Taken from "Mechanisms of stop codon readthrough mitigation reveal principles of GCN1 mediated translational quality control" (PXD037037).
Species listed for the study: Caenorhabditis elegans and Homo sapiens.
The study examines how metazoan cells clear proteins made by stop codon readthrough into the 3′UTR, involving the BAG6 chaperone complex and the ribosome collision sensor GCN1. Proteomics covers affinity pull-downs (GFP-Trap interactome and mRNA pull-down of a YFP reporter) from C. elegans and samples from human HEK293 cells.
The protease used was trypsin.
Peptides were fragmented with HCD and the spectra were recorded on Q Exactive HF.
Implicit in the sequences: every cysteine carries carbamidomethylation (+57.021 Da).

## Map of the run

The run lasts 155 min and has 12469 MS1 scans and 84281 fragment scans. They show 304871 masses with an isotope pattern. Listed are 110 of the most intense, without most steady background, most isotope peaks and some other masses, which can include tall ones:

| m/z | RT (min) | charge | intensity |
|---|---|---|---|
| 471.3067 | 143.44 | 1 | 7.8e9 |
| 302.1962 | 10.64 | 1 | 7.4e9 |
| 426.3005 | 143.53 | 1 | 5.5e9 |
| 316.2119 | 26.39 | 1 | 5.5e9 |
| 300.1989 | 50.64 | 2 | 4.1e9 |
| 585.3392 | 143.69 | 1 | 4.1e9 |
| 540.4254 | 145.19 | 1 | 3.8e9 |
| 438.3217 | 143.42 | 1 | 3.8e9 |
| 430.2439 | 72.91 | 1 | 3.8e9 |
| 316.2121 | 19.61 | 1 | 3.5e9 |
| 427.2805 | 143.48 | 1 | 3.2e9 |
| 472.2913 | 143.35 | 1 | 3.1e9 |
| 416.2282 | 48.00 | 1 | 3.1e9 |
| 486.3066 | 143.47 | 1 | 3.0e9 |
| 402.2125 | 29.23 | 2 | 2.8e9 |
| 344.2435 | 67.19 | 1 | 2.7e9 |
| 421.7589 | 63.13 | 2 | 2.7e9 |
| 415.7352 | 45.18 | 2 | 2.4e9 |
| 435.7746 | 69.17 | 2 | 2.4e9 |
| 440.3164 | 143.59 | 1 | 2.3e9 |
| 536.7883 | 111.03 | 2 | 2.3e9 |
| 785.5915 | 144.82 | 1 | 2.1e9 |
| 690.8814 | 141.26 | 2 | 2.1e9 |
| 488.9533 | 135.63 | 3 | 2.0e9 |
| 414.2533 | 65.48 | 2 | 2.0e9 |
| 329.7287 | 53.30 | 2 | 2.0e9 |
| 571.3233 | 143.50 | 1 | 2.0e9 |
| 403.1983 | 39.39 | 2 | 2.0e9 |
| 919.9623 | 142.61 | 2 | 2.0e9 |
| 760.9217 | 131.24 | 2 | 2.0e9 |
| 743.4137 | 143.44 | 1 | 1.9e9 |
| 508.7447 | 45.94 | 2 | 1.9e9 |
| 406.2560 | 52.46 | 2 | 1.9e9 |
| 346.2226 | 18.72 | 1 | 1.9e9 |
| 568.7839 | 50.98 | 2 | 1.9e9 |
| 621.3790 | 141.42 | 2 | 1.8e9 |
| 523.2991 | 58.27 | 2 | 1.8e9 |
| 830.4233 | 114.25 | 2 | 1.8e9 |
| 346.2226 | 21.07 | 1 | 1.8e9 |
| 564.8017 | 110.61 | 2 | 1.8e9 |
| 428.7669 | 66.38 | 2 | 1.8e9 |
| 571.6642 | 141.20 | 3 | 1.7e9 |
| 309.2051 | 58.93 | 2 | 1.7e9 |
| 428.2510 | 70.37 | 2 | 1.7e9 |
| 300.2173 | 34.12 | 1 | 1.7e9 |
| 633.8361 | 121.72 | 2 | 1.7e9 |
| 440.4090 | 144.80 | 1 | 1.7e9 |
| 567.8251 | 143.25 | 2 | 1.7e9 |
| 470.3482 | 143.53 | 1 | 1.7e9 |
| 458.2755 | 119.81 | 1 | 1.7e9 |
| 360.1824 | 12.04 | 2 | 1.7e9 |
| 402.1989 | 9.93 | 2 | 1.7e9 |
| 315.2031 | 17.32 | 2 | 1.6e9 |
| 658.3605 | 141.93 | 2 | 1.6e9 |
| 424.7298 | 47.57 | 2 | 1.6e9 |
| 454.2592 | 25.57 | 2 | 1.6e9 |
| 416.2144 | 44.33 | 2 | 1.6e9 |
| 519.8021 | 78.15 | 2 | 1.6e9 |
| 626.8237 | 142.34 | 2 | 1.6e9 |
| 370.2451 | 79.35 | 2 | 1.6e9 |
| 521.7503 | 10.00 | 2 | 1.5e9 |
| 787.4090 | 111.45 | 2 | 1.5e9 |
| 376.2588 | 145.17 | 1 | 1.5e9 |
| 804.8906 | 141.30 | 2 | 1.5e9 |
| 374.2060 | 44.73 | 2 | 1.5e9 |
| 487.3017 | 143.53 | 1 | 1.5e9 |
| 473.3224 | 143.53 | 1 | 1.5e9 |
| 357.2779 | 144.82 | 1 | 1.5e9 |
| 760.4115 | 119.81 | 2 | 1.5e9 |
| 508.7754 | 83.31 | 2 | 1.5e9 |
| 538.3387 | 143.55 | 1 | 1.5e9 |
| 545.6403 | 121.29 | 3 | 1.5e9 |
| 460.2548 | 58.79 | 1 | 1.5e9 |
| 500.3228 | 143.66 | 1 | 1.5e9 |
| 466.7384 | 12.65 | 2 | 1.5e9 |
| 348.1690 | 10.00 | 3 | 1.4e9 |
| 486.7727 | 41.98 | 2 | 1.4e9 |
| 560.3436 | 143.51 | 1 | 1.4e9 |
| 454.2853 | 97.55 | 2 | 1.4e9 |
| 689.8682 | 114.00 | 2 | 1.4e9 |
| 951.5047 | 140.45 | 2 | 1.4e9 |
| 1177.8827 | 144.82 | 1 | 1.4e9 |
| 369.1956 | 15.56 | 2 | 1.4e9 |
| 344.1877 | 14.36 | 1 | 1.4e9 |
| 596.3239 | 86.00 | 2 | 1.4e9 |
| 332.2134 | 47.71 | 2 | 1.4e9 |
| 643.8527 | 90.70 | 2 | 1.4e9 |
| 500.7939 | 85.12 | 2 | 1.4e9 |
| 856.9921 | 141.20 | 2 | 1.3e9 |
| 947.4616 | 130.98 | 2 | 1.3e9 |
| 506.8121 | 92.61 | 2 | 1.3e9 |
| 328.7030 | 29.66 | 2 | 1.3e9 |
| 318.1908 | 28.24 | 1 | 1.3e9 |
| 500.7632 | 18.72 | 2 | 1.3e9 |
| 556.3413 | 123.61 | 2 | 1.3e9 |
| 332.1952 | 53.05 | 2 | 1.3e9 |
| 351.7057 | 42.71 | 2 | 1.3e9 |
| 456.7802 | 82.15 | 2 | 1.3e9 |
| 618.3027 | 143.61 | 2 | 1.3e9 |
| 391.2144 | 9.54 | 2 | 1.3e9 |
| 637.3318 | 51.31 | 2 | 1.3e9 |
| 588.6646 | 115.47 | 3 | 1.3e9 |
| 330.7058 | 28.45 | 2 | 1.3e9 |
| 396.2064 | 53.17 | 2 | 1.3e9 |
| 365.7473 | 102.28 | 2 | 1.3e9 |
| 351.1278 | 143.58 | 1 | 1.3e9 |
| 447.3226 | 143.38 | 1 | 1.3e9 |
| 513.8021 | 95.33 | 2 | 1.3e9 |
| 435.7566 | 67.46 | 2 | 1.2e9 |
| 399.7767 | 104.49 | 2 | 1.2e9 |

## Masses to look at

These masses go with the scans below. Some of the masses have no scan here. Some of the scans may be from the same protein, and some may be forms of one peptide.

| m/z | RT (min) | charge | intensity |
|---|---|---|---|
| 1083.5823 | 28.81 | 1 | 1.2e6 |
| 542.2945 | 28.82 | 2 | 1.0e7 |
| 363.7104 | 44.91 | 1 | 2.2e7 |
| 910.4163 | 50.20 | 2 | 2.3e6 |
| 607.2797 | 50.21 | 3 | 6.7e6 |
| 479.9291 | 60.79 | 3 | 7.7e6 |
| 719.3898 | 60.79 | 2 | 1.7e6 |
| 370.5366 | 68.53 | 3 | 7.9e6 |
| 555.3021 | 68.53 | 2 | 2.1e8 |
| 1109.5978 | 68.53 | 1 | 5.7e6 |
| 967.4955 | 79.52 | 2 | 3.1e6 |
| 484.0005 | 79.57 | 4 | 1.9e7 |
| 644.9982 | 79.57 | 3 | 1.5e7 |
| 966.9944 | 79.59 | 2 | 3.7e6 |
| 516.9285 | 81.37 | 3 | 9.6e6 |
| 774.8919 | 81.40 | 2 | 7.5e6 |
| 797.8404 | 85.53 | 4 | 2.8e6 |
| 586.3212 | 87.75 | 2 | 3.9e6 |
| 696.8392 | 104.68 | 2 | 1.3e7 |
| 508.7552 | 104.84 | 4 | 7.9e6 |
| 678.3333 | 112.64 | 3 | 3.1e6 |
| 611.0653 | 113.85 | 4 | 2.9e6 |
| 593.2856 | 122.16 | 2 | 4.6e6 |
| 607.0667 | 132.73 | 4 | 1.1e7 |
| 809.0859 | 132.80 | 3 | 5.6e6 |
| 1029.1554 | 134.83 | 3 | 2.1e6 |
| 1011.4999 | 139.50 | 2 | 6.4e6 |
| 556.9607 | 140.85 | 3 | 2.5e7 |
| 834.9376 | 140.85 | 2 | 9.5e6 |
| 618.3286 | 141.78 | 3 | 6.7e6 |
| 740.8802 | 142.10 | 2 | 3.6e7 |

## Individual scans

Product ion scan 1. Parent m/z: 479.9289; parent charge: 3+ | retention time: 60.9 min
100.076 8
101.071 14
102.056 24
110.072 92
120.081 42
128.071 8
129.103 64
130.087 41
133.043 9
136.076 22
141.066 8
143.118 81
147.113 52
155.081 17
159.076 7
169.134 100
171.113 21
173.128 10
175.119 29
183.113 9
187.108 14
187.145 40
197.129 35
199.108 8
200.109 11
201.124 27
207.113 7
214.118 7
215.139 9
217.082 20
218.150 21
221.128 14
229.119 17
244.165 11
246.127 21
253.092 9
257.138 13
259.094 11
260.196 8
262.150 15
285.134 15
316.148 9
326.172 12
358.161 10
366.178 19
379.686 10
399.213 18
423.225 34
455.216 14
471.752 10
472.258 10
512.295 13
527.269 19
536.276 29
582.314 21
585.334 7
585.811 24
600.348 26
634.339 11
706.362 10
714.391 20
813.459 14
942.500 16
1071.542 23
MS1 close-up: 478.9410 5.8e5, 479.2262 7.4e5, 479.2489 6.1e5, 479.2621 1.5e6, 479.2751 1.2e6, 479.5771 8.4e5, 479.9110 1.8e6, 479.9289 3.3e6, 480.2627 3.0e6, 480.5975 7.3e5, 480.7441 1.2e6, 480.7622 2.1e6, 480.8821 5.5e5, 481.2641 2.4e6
Assigned peaks: y1 at 147.113, y2 at 218.150, y5 at 600.348, y6 at 714.391, y7 at 813.459, y8 at 942.500, y8^2 at 471.752, y9 at 1071.542, y9^2 at 536.276, y10^2 at 585.811, y11^2 at 634.339, y11^3 at 423.225, b2 at 171.113, y1-H2O at 129.103, y1-NH3 at 130.087, y2-NH3 at 201.124, y9-H2O^2 at 527.269, a2 at 143.118, int PVE at 326.172, int VEE at 358.161, int PVEE at 455.216, Imm-E at 102.056, y8^2+i at 472.258
Putative IDs:
1) GIPVEEVNPREAK [99%]
Source protein: Sodium/potassium-transporting ATPase subunit alpha (eat-6, P90735)

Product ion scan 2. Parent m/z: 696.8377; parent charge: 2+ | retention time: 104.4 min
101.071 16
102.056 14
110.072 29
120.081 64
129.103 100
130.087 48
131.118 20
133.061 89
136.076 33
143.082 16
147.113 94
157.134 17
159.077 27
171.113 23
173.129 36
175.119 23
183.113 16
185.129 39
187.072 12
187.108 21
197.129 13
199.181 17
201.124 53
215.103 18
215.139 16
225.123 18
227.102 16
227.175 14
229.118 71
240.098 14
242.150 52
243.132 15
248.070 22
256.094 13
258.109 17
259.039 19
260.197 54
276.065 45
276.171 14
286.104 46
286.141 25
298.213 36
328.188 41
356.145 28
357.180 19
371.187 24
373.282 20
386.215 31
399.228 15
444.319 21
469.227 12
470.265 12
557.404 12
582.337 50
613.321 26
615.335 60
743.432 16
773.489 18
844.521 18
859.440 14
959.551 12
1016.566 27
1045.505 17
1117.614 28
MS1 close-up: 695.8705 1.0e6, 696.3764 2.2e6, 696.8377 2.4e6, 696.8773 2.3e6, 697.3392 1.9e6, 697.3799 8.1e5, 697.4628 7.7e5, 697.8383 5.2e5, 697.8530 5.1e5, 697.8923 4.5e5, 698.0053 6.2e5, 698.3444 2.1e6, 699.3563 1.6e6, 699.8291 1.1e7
Assigned peaks: y1 at 147.113, y2 at 260.197, y3 at 373.282, y4 at 444.319, y5 at 557.404, y7 at 773.489, y8 at 844.521, y9 at 959.551, y10 at 1016.566, y11 at 1117.614, b2 at 276.065, y1-H2O at 129.103, y1-NH3 at 130.087, a2 at 248.070, int IAL at 298.213, Imm-E at 102.056
Putative IDs:
1) DCTGDASEIALLK [99%]
Source protein: Sodium/potassium-transporting ATPase subunit alpha (eat-6, P90735)

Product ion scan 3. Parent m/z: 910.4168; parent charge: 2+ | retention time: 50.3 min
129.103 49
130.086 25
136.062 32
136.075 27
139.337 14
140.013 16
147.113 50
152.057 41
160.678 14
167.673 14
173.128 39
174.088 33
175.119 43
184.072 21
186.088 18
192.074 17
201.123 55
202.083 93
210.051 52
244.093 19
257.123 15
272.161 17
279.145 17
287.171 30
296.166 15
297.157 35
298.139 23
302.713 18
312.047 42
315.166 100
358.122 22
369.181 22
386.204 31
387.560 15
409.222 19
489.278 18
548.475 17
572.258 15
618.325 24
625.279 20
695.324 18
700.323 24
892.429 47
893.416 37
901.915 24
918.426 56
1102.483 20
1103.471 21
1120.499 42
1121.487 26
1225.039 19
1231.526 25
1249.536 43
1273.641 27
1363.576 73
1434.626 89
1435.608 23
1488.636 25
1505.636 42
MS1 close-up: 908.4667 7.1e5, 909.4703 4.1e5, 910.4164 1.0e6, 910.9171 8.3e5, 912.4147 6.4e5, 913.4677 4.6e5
Assigned peaks: y1 at 147.113, y4 at 489.278, y5 at 618.325, y8 at 918.426, y9 at 1120.499, y10 at 1249.536, y10^2 at 625.279, y11 at 1363.576, y12 at 1434.626, y13 at 1505.636, b2 at 202.083, b3 at 315.166, b4 at 386.204, b7 at 700.323, y1-H2O at 129.103, y1-NH3 at 130.086, y9-H2O at 1102.483, y9-NH3 at 1103.471, y10-H2O at 1231.526, y13-NH3 at 1488.636, b2-H2O at 184.072, b3-H2O at 297.157, b3-NH3 at 298.139, b4-NH3 at 369.181, a2 at 174.088, a3 at 287.171, prec-NH3^2 at 901.915, int SL-CO at 173.128, int AN at 186.088, int SL at 201.123, int NE at 244.093, int AAN at 257.123, int SLA at 272.161
Putative IDs:
1) NSLAANEW(+15.99)GNEEREGK [90%]
Source protein: 32 kDa beta-galactoside-binding lectin (lec-1, P36573)

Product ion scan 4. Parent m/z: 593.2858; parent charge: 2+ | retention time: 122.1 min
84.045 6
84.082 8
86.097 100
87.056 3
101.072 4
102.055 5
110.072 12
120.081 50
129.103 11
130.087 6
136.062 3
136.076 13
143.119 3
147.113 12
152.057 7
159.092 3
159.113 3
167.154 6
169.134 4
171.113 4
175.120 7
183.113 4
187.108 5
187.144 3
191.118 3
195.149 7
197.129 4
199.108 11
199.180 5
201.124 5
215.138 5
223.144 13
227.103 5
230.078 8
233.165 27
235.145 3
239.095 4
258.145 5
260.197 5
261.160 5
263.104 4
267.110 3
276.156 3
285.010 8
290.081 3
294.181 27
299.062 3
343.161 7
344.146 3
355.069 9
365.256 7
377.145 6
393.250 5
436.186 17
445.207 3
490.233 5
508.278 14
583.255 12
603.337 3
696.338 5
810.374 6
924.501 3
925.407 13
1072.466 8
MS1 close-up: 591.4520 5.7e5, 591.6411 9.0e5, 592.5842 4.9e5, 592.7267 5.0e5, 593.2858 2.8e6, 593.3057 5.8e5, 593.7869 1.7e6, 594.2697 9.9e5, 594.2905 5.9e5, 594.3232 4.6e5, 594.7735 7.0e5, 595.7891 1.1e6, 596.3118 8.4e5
Assigned peaks: y1 at 147.113, y2 at 276.156, y3 at 436.186, y4 at 583.255, y5 at 696.338, y6 at 810.374, y7 at 925.407, y8 at 1072.466, b2 at 261.160, b4 at 490.233, y1-H2O at 129.103, y1-NH3 at 130.087, y2-H2O at 258.145, a2 at 233.165, int DN at 230.078, int FD at 263.104, int CE at 290.081, int DNL at 343.161, int FDN at 377.145, Imm-E-H2O at 84.045, Imm-K-NH3 at 84.082, Imm-L/I at 86.097, Imm-N at 87.056, Imm-E at 102.055, Imm-F at 120.081
Putative IDs:
1) IFDNLFCEK [99%]
Source protein: Putative acid phosphatase 5 (pho-5, Q10944)

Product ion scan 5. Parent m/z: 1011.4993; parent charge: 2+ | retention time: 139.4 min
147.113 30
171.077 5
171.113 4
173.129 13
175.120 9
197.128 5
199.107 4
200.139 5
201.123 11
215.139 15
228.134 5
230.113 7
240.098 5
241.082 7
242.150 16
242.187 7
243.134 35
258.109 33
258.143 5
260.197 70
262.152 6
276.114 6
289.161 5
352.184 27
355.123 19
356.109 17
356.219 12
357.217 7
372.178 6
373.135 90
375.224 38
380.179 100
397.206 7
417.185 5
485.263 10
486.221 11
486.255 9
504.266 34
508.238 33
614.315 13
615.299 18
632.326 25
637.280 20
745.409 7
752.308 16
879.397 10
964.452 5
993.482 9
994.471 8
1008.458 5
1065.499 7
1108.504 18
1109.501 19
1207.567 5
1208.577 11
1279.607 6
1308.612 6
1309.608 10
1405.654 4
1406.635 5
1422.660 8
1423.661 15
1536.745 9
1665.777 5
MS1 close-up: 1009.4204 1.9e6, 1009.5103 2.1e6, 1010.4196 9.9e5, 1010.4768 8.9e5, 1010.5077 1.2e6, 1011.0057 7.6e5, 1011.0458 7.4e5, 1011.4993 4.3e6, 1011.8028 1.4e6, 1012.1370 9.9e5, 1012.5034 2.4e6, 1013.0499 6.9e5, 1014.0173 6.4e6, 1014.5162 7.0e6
Assigned peaks: y1 at 175.120, y2 at 289.161, y7 at 879.397, y9 at 1108.504, y10 at 1207.567, y11 at 1308.612, y12 at 1423.661, y13 at 1536.745, y14 at 1665.777, b2 at 243.134, b3 at 356.219, b4 at 485.263, y12-H2O at 1405.654, y12-NH3 at 1406.635, a2 at 215.139, y9+i at 1109.501, y10+i at 1208.577, y11+i at 1309.608
Putative IDs:
1) LEIELN(+0.98)TVTQGFEQENR picked at isotope +1 [90%]
Source protein: Zygote defective protein 12 (zyg-12, Q23529)

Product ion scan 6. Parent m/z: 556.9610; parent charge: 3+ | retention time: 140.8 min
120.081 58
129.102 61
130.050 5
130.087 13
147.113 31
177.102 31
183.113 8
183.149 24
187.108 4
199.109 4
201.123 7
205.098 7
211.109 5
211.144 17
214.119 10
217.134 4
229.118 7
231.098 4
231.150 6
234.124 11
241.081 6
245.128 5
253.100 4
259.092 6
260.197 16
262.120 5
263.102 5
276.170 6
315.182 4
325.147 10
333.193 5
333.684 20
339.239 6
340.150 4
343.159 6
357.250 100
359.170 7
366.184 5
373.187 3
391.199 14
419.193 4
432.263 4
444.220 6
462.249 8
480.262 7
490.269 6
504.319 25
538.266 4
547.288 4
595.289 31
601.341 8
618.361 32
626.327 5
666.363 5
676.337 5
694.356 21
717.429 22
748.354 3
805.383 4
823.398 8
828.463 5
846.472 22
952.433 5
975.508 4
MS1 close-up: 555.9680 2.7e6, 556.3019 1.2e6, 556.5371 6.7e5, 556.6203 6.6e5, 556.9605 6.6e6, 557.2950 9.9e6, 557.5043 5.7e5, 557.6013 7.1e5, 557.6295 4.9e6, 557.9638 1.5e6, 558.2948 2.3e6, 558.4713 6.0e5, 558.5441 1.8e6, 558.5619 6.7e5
Assigned peaks: y1 at 147.113, y2 at 260.197, y3 at 357.250, y4 at 504.319, y5 at 618.361, y6 at 717.429, y7 at 846.472, y8 at 975.508, b2 at 205.098, b3 at 333.193, b4 at 480.262, b5 at 595.289, b6 at 694.356, b7 at 823.398, b8 at 952.433, y1-H2O at 129.102, y1-NH3 at 130.087, y3-H2O at 339.239, y5-NH3 at 601.341, y7-H2O at 828.463, b3-H2O at 315.182, b4-H2O at 462.249, b7-H2O at 805.383, a2 at 177.102, a6 at 666.363, int PL-CO at 183.149, int VE-CO at 201.123, int VE-H2O at 211.109, int PL at 211.144, int VN at 214.119, int FP-CO at 217.134, int VE at 229.118, int EE-CO at 231.098, int NF-CO at 234.124, int EE-H2O at 241.081, int FP at 245.128, int EE at 259.092, int NF at 262.120, int FD at 263.102, int FK at 276.170, int EVN at 343.159, int NFP at 359.170, int KFD at 391.199, int KFDV at 490.269, int FKFD at 538.266, Imm-F at 120.081
Putative IDs:
1) GFKFDVEEVNFPLK [99%]
Source protein: Sodium/potassium-transporting ATPase subunit alpha (eat-6, P90735)

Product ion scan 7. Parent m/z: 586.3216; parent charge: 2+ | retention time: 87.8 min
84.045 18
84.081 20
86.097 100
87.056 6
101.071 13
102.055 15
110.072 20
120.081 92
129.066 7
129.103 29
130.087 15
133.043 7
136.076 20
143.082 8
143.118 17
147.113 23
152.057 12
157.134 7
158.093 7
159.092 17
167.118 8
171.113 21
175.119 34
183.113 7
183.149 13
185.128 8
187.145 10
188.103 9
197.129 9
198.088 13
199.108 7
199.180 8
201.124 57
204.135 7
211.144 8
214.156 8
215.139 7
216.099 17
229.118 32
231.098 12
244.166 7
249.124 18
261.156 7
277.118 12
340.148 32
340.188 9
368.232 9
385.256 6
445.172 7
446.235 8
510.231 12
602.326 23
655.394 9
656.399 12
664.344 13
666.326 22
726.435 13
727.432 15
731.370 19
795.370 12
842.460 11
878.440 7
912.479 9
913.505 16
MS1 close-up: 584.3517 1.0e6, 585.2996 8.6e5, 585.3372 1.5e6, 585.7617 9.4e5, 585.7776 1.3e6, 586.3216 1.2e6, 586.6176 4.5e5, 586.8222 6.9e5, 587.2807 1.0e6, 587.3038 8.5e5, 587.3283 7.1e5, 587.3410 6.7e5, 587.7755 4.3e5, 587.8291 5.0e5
Assigned peaks: y1 at 147.113, y2 at 261.156, y7 at 842.460, b2 at 216.099, y1-H2O at 129.103, y1-NH3 at 130.087, b2-H2O at 198.088, a1 at 87.056, a2 at 188.103, Imm-E-H2O at 84.045, Imm-K-NH3 at 84.081, Imm-L/I at 86.097, Imm-E at 102.055
Putative IDs:
1) NTLPLEIENK picked at isotope +1 [55%]
2) none of these [45%]
Source protein: Zygote defective protein 12 (zyg-12, Q23529), if the peptide is right

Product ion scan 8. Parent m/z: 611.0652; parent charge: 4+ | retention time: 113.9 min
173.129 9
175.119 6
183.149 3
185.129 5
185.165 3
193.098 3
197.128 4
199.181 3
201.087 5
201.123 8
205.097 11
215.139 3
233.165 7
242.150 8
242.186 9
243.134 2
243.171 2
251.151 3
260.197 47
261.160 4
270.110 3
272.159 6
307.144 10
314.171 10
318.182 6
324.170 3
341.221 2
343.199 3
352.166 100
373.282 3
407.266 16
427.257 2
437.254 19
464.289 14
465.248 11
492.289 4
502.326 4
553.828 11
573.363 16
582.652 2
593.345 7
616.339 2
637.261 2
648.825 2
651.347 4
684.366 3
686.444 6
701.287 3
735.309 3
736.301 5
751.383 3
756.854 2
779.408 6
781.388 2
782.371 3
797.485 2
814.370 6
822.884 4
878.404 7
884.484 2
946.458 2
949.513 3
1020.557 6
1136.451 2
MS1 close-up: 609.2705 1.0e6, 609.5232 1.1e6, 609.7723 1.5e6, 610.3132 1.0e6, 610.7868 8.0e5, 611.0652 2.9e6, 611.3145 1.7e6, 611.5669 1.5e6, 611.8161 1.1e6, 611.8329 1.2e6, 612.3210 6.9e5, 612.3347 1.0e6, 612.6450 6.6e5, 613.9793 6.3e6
Assigned peaks: y2 at 260.197, y3 at 373.282, y4 at 502.326, y5 at 573.363, y6 at 686.444, b3 at 242.150, b5 at 492.289, b8 at 751.383, b10 at 1020.557, b12^2 at 648.825, b14^2 at 756.854, b15^2 at 814.370, b16^2 at 878.404, y2-H2O at 242.186, y2-NH3 at 243.171, y7-NH3 at 797.485, int LAE at 314.171, int LAEI at 427.257
Putative IDs:
1) AAVIHGSDLREM(+15.99)SEDQLAEIIK [99%]
Source protein: Sodium/potassium-transporting ATPase subunit alpha (eat-6, P90735)

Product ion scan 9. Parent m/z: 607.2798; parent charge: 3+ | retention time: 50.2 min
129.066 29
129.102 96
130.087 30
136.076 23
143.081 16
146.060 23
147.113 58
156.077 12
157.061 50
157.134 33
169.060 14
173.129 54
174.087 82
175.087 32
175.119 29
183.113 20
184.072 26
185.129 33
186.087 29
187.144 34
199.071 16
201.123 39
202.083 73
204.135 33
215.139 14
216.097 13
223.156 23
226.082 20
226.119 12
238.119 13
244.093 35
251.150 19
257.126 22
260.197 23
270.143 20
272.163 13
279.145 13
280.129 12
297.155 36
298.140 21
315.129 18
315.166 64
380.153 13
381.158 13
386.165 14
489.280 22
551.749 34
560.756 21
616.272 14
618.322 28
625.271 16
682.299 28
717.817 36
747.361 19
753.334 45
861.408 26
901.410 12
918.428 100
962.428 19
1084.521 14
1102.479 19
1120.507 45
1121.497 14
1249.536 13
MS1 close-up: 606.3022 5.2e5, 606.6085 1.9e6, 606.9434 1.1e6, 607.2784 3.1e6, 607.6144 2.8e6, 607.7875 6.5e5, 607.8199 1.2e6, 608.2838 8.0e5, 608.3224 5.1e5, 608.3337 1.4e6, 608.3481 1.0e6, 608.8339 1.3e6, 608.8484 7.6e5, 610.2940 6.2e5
The same neutral mass as scan 3, in a different charge state and at about the same time. Shared peaks include that scan's b3, y1, y4, y5, y8, y9, y10 and y10^2.
Assigned peaks: y1 at 147.113, y2 at 204.135, y4 at 489.280, y5 at 618.322, y6 at 747.361, y7 at 861.408, y8 at 918.428, y9 at 1120.507, y9^2 at 560.756, y10 at 1249.536, y10^2 at 625.271, y11^2 at 682.299, y12^2 at 717.817, y13^2 at 753.334, b2 at 202.083, b3 at 315.166, y1-H2O at 129.102, y1-NH3 at 130.087, y8-NH3 at 901.410, y9-H2O^2 at 551.749, y10-H2O^2 at 616.272, b2-H2O at 184.072, b3-H2O at 297.155, b3-NH3 at 298.140, a2 at 174.087, int AA at 143.081, int LA-CO at 157.134, int SL-CO at 173.129, int SL-H2O at 183.113, int LA at 185.129, int AN at 186.087, int SL at 201.123, int NE-CO at 216.097, int NE-H2O at 226.082, int NE at 244.093, int AAN at 257.126, int SLA at 272.163, int ANE at 315.129, int AANE at 386.165
Putative IDs:
1) NSLAANEW(+15.99)GNEEREGK [90%]
Source protein: 32 kDa beta-galactoside-binding lectin (lec-1, P36573)

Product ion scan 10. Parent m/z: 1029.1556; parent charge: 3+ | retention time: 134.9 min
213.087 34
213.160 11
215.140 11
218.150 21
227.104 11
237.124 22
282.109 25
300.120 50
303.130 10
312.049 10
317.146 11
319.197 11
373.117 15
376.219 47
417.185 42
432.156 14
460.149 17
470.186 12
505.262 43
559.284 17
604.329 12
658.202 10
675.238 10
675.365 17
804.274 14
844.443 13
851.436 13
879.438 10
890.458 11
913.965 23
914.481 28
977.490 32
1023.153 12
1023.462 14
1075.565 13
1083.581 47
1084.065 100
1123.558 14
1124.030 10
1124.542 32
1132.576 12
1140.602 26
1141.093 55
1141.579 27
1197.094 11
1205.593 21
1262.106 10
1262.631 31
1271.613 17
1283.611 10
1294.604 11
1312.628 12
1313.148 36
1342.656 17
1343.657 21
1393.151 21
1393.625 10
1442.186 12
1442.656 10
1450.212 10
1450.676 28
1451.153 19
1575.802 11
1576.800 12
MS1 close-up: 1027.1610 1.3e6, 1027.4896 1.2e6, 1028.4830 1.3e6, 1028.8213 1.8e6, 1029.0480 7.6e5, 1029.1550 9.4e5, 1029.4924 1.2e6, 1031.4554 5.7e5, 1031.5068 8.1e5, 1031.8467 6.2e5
Assigned peaks: y2 at 218.150, y3 at 319.197, y4 at 376.219, y5 at 505.262, y6 at 604.329, y7 at 675.365, y9 at 890.458, y10 at 977.490, y11 at 1124.542, y12 at 1271.613, y13 at 1342.656, y17^2 at 914.481, y20^2 at 1084.065, y21^2 at 1141.093, y22^2 at 1205.593, y23^2 at 1262.631, y24^2 at 1313.148, y25^2 at 1393.151, y26^2 at 1450.676, b3 at 300.120, b4 at 460.149, b6 at 675.238, b7 at 804.274, y21-NH3^2 at 1132.576, y22-NH3^2 at 1197.094, y26-NH3^2 at 1442.186, b3-H2O at 282.109, b6-NH3 at 658.202, a4 at 432.156, prec-NH3^3 at 1023.153, int PD at 213.087, int STN at 303.130, int PDC at 373.117, y13+i at 1343.657
Putative IDs:
1) SPDCTNENPLETRN(+0.98)IAFFSTNAVEGTAK picked at isotope +1 [80%]
2) SPDCTNEN(+0.98)PLETRNIAFFSTNAVEGTAK picked at isotope +1 [10%]
Source protein: Sodium/potassium-transporting ATPase subunit alpha (eat-6, P90735)

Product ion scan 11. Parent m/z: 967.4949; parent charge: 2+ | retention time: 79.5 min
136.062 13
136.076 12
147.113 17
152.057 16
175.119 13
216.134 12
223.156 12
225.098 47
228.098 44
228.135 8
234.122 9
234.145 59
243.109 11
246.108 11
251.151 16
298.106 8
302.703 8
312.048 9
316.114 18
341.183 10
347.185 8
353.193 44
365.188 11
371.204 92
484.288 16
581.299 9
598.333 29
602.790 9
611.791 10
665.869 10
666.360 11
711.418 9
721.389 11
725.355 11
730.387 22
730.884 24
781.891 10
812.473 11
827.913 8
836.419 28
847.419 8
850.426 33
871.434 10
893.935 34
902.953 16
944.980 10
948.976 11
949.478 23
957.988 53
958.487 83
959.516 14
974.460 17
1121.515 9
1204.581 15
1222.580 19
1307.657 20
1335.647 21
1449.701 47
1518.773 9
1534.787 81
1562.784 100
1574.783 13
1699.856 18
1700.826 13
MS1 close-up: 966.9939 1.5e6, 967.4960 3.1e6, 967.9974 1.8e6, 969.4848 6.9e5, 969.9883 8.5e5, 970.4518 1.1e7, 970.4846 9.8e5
Assigned peaks: y1 at 147.113, y2 at 234.145, y3 at 371.204, y4 at 484.288, y5 at 598.333, y6 at 711.418, y7 at 812.473, y8 at 959.516, y11^2 at 665.869, y12^2 at 730.387, y13 at 1574.783, b3 at 246.108, b9 at 974.460, b10 at 1121.515, b11 at 1222.580, b11^2 at 611.791, b12 at 1335.647, b13 at 1449.701, b13^2 at 725.355, b14 at 1562.784, b14^2 at 781.891, b15 at 1699.856, b15^2 at 850.426, b16^2 at 893.935, y2-H2O at 216.134, y3-H2O at 353.193, y5-NH3 at 581.299, y12-H2O^2 at 721.389, b3-H2O at 228.098, b4-H2O at 341.183, b11-H2O at 1204.581, b11-H2O^2 at 602.790, a12 at 1307.657, a14 at 1534.787, prec-H2O^2 at 957.988, prec-NH3^2 at 958.487, int LH-CO at 223.156, int HS at 225.098, int IN at 228.135, int LH at 251.151, y12^2+i at 730.884
Putative IDs:
1) GSTIDESQRFTINLHSK picked at isotope +1 [99%]
Source protein: 32 kDa beta-galactoside-binding lectin (lec-1, P36573)

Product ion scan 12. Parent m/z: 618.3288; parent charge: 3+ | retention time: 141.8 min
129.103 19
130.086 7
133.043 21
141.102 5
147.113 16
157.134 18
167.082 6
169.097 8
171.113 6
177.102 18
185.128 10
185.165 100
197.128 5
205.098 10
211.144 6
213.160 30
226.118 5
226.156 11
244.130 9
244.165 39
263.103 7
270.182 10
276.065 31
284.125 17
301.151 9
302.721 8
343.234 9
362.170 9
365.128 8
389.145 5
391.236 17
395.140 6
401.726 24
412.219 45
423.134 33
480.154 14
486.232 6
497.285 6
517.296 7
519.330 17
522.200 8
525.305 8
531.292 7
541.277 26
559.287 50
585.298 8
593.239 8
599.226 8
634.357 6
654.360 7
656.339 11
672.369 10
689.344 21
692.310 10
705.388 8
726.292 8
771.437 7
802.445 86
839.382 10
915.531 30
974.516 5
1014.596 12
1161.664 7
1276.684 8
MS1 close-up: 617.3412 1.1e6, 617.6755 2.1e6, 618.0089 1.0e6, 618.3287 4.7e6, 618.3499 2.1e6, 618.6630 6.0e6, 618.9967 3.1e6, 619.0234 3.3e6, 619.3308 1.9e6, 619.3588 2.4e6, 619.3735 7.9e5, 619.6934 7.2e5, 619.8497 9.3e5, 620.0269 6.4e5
Assigned peaks: y1 at 147.113, y2 at 244.165, y3 at 391.236, y4 at 519.330, y5 at 634.357, y6 at 705.388, y7 at 802.445, y7^2 at 401.726, y8 at 915.531, y9 at 1014.596, y10 at 1161.664, y11 at 1276.684, b2 at 213.160, b3 at 270.182, b6 at 692.310, b7 at 839.382, y1-H2O at 129.103, y1-NH3 at 130.086, y2-H2O at 226.156, a2 at 185.165, int PA-CO at 141.102, int PA at 169.097, int LG at 171.113, int GF-CO at 177.102, int GF at 205.098, int LP at 211.144, int DK at 244.130, int DF at 263.103, int CD at 276.065, int PAD at 284.125, int DFV at 362.170, int GFC at 365.128, int PADK at 412.219, int FCD at 423.134, int GFCD at 480.154, int CDFV at 522.200, int PADKF at 559.287, int PADKFP at 656.339, Imm-C(cam) at 133.043
Putative IDs:
1) VLGFCDFVLPADKFPK [99%]
Source protein: Sodium/potassium-transporting ATPase subunit alpha (eat-6, P90735)

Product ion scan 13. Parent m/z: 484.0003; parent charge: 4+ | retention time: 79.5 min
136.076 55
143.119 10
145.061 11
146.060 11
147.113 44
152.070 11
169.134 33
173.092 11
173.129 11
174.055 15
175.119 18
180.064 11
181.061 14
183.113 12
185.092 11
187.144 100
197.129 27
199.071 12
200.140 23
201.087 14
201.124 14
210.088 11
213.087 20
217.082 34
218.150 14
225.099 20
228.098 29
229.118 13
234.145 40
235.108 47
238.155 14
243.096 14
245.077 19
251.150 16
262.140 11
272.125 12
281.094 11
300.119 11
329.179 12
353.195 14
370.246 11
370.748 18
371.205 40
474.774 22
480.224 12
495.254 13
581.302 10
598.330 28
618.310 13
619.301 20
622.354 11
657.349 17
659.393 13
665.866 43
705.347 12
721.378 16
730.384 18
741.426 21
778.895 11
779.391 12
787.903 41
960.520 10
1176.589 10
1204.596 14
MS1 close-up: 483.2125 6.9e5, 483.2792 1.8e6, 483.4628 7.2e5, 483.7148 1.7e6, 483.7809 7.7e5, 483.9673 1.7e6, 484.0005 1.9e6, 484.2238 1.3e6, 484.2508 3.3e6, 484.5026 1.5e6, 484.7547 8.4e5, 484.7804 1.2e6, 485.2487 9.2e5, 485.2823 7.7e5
Assigned peaks: y1 at 147.113, y2 at 234.145, y3 at 371.205, y5 at 598.330, y10^2 at 622.354, y11^2 at 665.866, y12^2 at 730.384, y13^2 at 787.903, b2 at 145.061, y3-H2O at 353.195, y5-NH3 at 581.302, y11-NH3^2 at 657.349, y12-H2O^2 at 721.378, y13-H2O^2 at 778.895, y13-NH3^2 at 779.391, b3-H2O at 228.098
Putative IDs:
1) GSTIDESQRFTINLHSK [99%]
Source protein: 32 kDa beta-galactoside-binding lectin (lec-1, P36573)

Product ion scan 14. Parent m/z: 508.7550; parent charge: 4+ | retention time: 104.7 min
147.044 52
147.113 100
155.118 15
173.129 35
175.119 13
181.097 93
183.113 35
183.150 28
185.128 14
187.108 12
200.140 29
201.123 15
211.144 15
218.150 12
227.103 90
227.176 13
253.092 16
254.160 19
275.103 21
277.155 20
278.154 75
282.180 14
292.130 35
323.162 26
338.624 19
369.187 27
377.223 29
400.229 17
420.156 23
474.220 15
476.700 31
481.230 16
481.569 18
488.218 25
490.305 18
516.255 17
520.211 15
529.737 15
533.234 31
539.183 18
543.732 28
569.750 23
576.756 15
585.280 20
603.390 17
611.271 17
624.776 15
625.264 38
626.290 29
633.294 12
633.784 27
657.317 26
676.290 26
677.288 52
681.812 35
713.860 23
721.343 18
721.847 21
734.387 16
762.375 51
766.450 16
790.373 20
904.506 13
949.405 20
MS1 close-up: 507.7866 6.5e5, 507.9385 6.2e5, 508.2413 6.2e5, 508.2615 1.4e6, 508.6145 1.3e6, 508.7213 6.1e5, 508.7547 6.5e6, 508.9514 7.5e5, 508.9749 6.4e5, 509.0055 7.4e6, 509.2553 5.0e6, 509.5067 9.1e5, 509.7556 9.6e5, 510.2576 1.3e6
Assigned peaks: y1 at 147.113, y2 at 278.154, y3 at 377.223, y4 at 490.305, y5 at 603.390, y6 at 766.450, y12^2 at 721.343, y12^3 at 481.230, b2 at 292.130, b11^2 at 633.784, b2-NH3 at 275.103, b11-H2O^2 at 624.776, b11-NH3^2 at 625.264, y12^3+i at 481.569, y12^2+i at 721.847
Putative IDs:
1) YQVSIHDNGDHYLLVMK [99%]
Source protein: Sodium/potassium-transporting ATPase subunit alpha (eat-6, P90735)

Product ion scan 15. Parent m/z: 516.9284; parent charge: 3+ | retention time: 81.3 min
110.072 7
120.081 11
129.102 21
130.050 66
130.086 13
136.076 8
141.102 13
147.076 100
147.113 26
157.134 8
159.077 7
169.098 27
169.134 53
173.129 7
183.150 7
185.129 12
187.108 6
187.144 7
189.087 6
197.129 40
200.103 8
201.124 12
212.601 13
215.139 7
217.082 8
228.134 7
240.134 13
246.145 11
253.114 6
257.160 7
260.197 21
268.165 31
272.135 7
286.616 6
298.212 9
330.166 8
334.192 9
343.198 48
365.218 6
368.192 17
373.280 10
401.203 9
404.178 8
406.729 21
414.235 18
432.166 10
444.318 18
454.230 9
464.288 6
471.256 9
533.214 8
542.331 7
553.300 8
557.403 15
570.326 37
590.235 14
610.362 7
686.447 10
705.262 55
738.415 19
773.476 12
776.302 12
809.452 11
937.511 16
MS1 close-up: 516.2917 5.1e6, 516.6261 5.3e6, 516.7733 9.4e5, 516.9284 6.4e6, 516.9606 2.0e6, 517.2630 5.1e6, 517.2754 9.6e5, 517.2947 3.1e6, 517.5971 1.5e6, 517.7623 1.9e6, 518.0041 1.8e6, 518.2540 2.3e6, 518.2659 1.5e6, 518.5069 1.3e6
Against scan 2, the neutral mass is about 156.10 Da heavier. Shared peaks include that scan's y1, y2, y3, y4, y5 and y7. Moved by the same mass: scan 2's b2 to 432.166 (b3 here).
Assigned peaks: y1 at 147.113, y2 at 260.197, y3 at 373.280, y3^2 at 187.144, y4 at 444.318, y5 at 557.403, y6 at 686.447, y7 at 773.476, b2 at 272.135, b3 at 432.166, b4 at 533.214, b5 at 590.235, b6 at 705.262, b7 at 776.302, y1-H2O at 129.102, y1-NH3 at 130.086, b5-H2O^2 at 286.616, int IAL at 298.212, int SEI at 330.166, int ASEI at 401.203
Putative IDs:
1) RDCTGDASEIALLK [99%]
Source protein: Sodium/potassium-transporting ATPase subunit alpha (eat-6, P90735)
Likely co-fragmented peptide: KDVQVPAAQPVAPVQ/3 at m/z 516.29, with y1 at 147.076, y2 at 246.145, b3 at 343.198, y4 at 414.235, b4 at 471.256, b5 at 570.326, b7 at 738.415, b8 at 809.452, b9 at 937.511

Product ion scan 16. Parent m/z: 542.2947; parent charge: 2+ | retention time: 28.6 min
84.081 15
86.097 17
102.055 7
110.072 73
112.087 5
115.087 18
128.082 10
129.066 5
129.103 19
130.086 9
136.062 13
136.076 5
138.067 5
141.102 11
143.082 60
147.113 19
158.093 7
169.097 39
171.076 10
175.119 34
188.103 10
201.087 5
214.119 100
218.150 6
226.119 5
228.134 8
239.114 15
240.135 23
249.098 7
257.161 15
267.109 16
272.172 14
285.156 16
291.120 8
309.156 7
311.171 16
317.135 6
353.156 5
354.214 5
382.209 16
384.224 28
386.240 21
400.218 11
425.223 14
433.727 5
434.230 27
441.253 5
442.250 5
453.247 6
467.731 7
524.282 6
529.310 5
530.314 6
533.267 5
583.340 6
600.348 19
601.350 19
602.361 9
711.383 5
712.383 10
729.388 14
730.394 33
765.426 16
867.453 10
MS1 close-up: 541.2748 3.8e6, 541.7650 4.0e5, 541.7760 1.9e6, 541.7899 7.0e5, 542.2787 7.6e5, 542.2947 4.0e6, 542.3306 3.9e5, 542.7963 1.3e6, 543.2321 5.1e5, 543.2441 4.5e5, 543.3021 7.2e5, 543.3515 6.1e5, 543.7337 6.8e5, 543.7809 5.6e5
Assigned peaks: y1 at 175.119, y7^2 at 400.218, b2 at 214.119, b3 at 285.156, b4 at 382.209, y1-NH3 at 158.093, a3 at 257.161, a4 at 354.214, int APG at 226.119, Imm-L/I at 86.097, Imm-E at 102.055, Imm-R-NH3 at 112.087
Putative IDs:
1) NVAPGEVEIR [90%]
Source protein: Fibronectin type-III domain-containing protein (CELE_ZC374.2, Q23266)

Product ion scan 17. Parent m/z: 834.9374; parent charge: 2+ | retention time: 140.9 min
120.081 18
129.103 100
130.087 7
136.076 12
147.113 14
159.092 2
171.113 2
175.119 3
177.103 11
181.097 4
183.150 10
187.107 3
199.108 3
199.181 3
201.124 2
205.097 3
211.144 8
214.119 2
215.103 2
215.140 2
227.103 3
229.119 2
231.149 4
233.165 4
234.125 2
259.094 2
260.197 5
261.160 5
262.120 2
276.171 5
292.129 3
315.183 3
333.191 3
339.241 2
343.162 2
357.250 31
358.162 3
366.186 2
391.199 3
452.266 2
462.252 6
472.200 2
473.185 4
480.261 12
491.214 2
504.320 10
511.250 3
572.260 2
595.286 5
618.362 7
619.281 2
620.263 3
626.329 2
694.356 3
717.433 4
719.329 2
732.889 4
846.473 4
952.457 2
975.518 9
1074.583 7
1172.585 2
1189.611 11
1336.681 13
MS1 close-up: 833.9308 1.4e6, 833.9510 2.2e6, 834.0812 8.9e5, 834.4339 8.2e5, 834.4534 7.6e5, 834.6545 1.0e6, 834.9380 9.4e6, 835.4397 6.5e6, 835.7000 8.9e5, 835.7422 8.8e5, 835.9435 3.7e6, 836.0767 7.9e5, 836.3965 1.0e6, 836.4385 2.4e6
The same neutral mass as scan 6, in a different charge state and at about the same time. The peaks in common include scan 6's y1, y2, y3, y4, y5, y6, y7 and y8.
Assigned peaks: y1 at 147.113, y2 at 260.197, y3 at 357.250, y4 at 504.320, y5 at 618.362, y6 at 717.433, y7 at 846.473, y8 at 975.518, y9 at 1074.583, y10 at 1189.611, y11 at 1336.681, y12^2 at 732.889, b2 at 205.097, b3 at 333.191, b4 at 480.261, b5 at 595.286, b6 at 694.356, y1-H2O at 129.103, y1-NH3 at 130.087, y3-H2O at 339.241, y10-NH3 at 1172.585, b3-H2O at 315.183, b4-H2O at 462.252, a2 at 177.103, a4 at 452.266, int PL-CO at 183.150, int DV-CO at 187.107, int VE-CO at 201.124, int PL at 211.144, int VN at 214.119, int DV at 215.103, int VE at 229.119, int NF-CO at 234.125, int EE at 259.094, int NF at 262.120, int FK at 276.171, int EVN at 343.162, int VEE at 358.162, int KFD at 391.199, int DVEE at 473.185, int FDVE at 491.214, Imm-F at 120.081
Putative IDs:
1) GFKFDVEEVNFPLK [99%]
Source protein: Sodium/potassium-transporting ATPase subunit alpha (eat-6, P90735)

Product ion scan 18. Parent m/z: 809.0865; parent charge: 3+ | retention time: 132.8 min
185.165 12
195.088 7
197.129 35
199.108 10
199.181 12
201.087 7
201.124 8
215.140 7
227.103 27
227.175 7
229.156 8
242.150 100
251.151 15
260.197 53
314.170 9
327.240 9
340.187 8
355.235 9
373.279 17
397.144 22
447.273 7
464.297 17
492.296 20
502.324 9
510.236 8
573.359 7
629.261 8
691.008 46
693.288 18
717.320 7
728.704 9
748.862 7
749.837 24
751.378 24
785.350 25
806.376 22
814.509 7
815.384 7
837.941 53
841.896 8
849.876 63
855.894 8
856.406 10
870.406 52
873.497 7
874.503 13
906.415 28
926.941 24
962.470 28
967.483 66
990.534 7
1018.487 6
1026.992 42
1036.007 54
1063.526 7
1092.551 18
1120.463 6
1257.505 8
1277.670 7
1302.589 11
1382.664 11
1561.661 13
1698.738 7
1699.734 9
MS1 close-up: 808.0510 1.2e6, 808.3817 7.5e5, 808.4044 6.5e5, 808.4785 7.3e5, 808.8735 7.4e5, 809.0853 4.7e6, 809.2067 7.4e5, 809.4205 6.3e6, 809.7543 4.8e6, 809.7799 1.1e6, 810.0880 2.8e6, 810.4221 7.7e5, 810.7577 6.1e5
Relative to scan 8, this peptide measures about 15.99 Da lighter. Shared peaks include scan 8's b3, b5, b8, y2, y3, y4 and y5. Shifted by that mass, divided by the ion's charge: scan 8's b14^2 to 748.862, b15^2 to 806.376, b16^2 to 870.406.
Assigned peaks: y2 at 260.197, y3 at 373.279, y4 at 502.324, y5 at 573.359, y7 at 814.509, y14^2 at 837.941, y17^2 at 967.483, y18^2 at 1036.007, y19^2 at 1092.551, y19^3 at 728.704, b3 at 242.150, b4 at 355.235, b5 at 492.296, b8 at 751.378, b14^2 at 748.862, b15^2 at 806.376, b16^2 at 870.406, b17^2 at 926.941, b18^2 at 962.470, b19^2 at 1026.992, b19-NH3^2 at 1018.487, a4 at 327.240, a5 at 464.297, int HG at 195.088, int II-CO at 199.181, int AE at 201.087, int II at 227.175, int IH at 251.151, int LAE at 314.170, int HGSD at 397.144
Putative IDs:
1) AAVIHGSDLREMSEDQLAEIIK [99%]
Source protein: Sodium/potassium-transporting ATPase subunit alpha (eat-6, P90735)

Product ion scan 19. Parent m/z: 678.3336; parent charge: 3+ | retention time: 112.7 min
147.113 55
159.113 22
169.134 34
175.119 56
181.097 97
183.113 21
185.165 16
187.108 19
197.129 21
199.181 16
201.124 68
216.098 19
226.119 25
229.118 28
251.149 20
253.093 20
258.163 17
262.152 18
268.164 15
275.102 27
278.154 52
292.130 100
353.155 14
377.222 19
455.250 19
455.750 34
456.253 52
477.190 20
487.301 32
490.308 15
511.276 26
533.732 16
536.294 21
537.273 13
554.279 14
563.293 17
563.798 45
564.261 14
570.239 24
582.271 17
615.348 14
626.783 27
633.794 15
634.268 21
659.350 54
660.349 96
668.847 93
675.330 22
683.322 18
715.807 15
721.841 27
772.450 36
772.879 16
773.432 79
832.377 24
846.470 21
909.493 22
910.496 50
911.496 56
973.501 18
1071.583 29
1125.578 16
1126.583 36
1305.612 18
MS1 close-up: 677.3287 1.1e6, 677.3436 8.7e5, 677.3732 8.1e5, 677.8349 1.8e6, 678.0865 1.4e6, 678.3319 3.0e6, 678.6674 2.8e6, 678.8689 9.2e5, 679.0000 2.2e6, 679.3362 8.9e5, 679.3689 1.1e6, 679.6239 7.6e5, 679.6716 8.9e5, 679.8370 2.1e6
Compared with scan 14, this peptide measures about 0.99 Da heavier. Recurring here: scan 14's b2, y1, y2, y3 and y4. Shifted by that mass, divided by the ion's charge: scan 14's b11^2 to 634.268, y12^2 to 721.841.
Assigned peaks: y1 at 147.113, y2 at 278.154, y3 at 377.222, y4 at 490.308, y11 at 1305.612, y12^2 at 721.841, b2 at 292.130, b11^2 at 634.268, b12^2 at 715.807, b2-NH3 at 275.102
Putative IDs:
1) YQVSIHDN(+0.98)GDHYLLVMK [85%]
2) none of these [15%]
Source protein: Sodium/potassium-transporting ATPase subunit alpha (eat-6, P90735)

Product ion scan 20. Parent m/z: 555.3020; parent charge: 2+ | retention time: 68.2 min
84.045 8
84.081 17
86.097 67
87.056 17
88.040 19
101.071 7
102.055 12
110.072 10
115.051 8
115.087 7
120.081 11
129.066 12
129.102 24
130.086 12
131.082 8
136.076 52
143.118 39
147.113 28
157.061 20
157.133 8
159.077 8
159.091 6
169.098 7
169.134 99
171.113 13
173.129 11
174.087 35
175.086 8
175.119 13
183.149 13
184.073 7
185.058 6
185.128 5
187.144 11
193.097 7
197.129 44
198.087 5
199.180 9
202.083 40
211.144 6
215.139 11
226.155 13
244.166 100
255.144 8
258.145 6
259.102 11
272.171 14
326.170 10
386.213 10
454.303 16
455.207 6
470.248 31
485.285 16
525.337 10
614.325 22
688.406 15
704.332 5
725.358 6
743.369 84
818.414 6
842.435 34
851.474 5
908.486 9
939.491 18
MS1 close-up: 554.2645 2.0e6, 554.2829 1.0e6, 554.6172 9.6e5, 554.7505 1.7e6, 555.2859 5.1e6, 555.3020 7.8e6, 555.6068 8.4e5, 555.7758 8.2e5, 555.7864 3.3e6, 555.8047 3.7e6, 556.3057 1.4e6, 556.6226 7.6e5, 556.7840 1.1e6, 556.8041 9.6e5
Relative to scan 1, the neutral mass is about 328.18 Da lighter. Recurring here: that scan's b2. Moved by the same mass: scan 1's y5 to 272.171 (y2 here), y6 to 386.213 (y3 here), y7 to 485.285 (y4 here), y8 to 614.325 (y5 here), y9 to 743.369 (y6 here).
Assigned peaks: y1 at 175.119, y2 at 272.171, y3 at 386.213, y4 at 485.285, y5 at 614.325, y6 at 743.369, y7 at 842.435, y8 at 939.491, y8^2 at 470.248, b2 at 171.113, y2-NH3 at 255.144, y6-H2O at 725.358, a2 at 143.118, int PVE at 326.170, Imm-E-H2O at 84.045, Imm-L/I at 86.097, Imm-N at 87.056, Imm-E at 102.055
Putative IDs:
1) GIPVEEVNPR [99%]
Source protein: Sodium/potassium-transporting ATPase subunit alpha (eat-6, P90735)

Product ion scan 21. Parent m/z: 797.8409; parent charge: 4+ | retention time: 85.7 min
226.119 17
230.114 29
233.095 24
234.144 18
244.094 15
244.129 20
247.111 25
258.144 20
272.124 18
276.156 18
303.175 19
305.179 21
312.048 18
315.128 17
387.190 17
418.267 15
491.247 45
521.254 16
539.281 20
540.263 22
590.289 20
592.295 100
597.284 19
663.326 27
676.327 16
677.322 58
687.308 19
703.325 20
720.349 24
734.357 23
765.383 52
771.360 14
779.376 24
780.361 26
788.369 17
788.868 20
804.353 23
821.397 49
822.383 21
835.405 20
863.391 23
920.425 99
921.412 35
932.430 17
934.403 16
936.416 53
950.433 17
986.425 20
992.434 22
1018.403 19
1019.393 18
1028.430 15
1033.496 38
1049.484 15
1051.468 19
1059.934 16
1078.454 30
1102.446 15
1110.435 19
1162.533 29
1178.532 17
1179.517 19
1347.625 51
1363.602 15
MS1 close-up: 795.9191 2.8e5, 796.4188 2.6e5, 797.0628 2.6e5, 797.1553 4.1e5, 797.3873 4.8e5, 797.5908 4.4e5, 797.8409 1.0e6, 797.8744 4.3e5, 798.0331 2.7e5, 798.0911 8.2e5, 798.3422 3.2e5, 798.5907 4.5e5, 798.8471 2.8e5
Assigned peaks: y2 at 276.156, y4 at 491.247, y5 at 592.295, y6 at 720.349, y7 at 821.397, y8 at 950.433, b2 at 233.095, b5 at 540.263, b6 at 687.308, b16^2 at 1018.403, y2-H2O at 258.144, y3-NH3 at 387.190, y6-NH3 at 703.325, y8-H2O at 932.430, y9-H2O at 1033.496, b17-H2O^2 at 1059.934, b18-H2O^2 at 1110.435
Putative IDs:
1) MTVAHM(+15.99)WYDETIHECDTTETQTSQEK picked at isotope +1 [70%]
2) MTVAHMW(+15.99)YDETIHECDTTETQTSQEK picked at isotope +1 [15%]
3) none of these [15%]
The doubt is over which residue is modified.
Source protein: Sodium/potassium-transporting ATPase subunit alpha (eat-6, P90735)

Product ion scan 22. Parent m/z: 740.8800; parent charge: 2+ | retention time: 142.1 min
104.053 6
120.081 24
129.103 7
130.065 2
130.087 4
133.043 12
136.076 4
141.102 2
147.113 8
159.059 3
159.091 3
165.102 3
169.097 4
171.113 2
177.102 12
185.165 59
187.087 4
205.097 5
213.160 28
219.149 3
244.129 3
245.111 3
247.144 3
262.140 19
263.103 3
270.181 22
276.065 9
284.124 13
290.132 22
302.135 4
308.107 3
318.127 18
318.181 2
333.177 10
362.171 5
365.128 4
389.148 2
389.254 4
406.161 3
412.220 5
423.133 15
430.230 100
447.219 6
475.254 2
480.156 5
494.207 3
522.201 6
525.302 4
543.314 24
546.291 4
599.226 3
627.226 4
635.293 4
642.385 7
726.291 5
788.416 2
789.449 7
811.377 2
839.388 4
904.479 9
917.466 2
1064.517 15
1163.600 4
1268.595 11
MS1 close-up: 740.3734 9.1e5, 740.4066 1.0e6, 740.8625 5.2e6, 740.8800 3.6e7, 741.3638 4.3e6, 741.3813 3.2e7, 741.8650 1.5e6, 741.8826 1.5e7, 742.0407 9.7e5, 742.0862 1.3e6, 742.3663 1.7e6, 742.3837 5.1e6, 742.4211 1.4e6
Relative to scan 12, this peptide measures about 372.22 Da lighter. The peaks in common include that scan's b2, b3 and y1. Moved by the same mass: scan 12's y5 to 262.140 (y2 here), y6 to 333.177 (y3 here), y7 to 430.230 (y4 here), y8 to 543.314 (y5 here), y9 to 642.385 (y6 here).
Assigned peaks: y1 at 147.113, y2 at 262.140, y3 at 333.177, y4 at 430.230, y5 at 543.314, y6 at 642.385, y7 at 789.449, y8 at 904.479, y9 at 1064.517, y11 at 1268.595, b2 at 213.160, b3 at 270.181, y1-H2O at 129.103, y1-NH3 at 130.087, y2-H2O at 244.129, y2-NH3 at 245.111, y4-H2O at 412.220, y5-H2O at 525.302, a2 at 185.165, int PA-CO at 141.102, int PA at 169.097, int LG at 171.113, int GF-CO at 177.102, int GF at 205.097, int FV-CO at 219.149, int FV at 247.144, int DF at 263.103, int CD at 276.065, int PAD at 284.124, int FC at 308.107, int LGF at 318.181, int DFV at 362.171, int GFC at 365.128, int FCD at 423.133, int DFVL at 475.254, int GFCD at 480.156, int CDFV at 522.201, Imm-F at 120.081, Imm-C(cam) at 133.043
Putative IDs:
1) VLGFCDFVLPADK [99%]
Source protein: Sodium/potassium-transporting ATPase subunit alpha (eat-6, P90735)

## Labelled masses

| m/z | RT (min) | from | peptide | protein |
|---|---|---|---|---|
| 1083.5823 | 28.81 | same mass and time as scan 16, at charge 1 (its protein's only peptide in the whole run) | NVAPGEVEIR | Fibronectin type-III domain-containing protein (Q23266) (rests on one peptide) |
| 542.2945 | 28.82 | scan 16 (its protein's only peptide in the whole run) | NVAPGEVEIR | Fibronectin type-III domain-containing protein (Q23266) (rests on one peptide) |
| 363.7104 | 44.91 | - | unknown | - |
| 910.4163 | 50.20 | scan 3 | NSLAANEW(+15.99)GNEEREGK | lec-1 |
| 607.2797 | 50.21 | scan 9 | NSLAANEW(+15.99)GNEEREGK | lec-1 |
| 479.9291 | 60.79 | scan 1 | GIPVEEVNPREAK | eat-6 |
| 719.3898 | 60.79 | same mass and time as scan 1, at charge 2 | GIPVEEVNPREAK | eat-6 |
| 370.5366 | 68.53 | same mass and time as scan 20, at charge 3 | GIPVEEVNPR | eat-6 |
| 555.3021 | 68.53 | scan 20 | GIPVEEVNPR | eat-6 |
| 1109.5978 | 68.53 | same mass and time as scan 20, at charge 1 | GIPVEEVNPR | eat-6 |
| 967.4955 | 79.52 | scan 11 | GSTIDESQRFTINLHSK picked at isotope +1 | lec-1 |
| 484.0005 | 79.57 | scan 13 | GSTIDESQRFTINLHSK | lec-1 |
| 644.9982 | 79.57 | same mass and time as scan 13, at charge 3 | GSTIDESQRFTINLHSK | lec-1 |
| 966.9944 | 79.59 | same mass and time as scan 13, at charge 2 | GSTIDESQRFTINLHSK | lec-1 |
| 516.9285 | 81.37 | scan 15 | RDCTGDASEIALLK | eat-6 |
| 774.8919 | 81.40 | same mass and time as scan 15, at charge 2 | RDCTGDASEIALLK | eat-6 |
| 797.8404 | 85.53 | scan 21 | MTVAHM(+15.99)WYDETIHECDTTETQTSQEK picked at isotope +1 (site uncertain) | eat-6 |
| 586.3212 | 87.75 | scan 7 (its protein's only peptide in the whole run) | NTLPLEIENK picked at isotope +1 (uncertain) | zyg-12, if the peptide is right (rests on one peptide) |
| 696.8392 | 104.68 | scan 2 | DCTGDASEIALLK | eat-6 |
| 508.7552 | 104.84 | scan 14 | YQVSIHDNGDHYLLVMK | eat-6 |
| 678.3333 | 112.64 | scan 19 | YQVSIHDN(+0.98)GDHYLLVMK | eat-6 |
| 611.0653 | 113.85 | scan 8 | AAVIHGSDLREM(+15.99)SEDQLAEIIK | eat-6 |
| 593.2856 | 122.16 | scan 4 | IFDNLFCEK | pho-5 |
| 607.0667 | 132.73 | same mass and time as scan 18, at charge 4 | AAVIHGSDLREMSEDQLAEIIK | eat-6 |
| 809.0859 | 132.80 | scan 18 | AAVIHGSDLREMSEDQLAEIIK | eat-6 |
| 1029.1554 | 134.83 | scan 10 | SPDCTNENPLETRN(+0.98)IAFFSTNAVEGTAK picked at isotope +1 (uncertain) | eat-6 |
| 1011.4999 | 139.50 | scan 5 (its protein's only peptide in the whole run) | LEIELN(+0.98)TVTQGFEQENR picked at isotope +1 | zyg-12 (rests on one peptide) |
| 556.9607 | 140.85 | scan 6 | GFKFDVEEVNFPLK | eat-6 |
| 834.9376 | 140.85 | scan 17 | GFKFDVEEVNFPLK | eat-6 |
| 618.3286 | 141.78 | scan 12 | VLGFCDFVLPADKFPK | eat-6 |
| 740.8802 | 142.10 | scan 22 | VLGFCDFVLPADK | eat-6 |

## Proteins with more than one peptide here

- Scans 1, 2, 6, 8, 10, 12, 14, 15, 17, 18, 19, 20, 21 and 22: 11 peptides of Sodium/potassium-transporting ATPase subunit alpha (eat-6, P90735). These scans cover residues 206-233, 364-389, 422-435, 465-481, 525-554 and 622-656 of its 996 residues.
- Scans 3, 9, 11 and 13: 2 peptides of 32 kDa beta-galactoside-binding lectin (lec-1, P36573). These scans cover residues 31-47 and 206-221 of its 279 residues.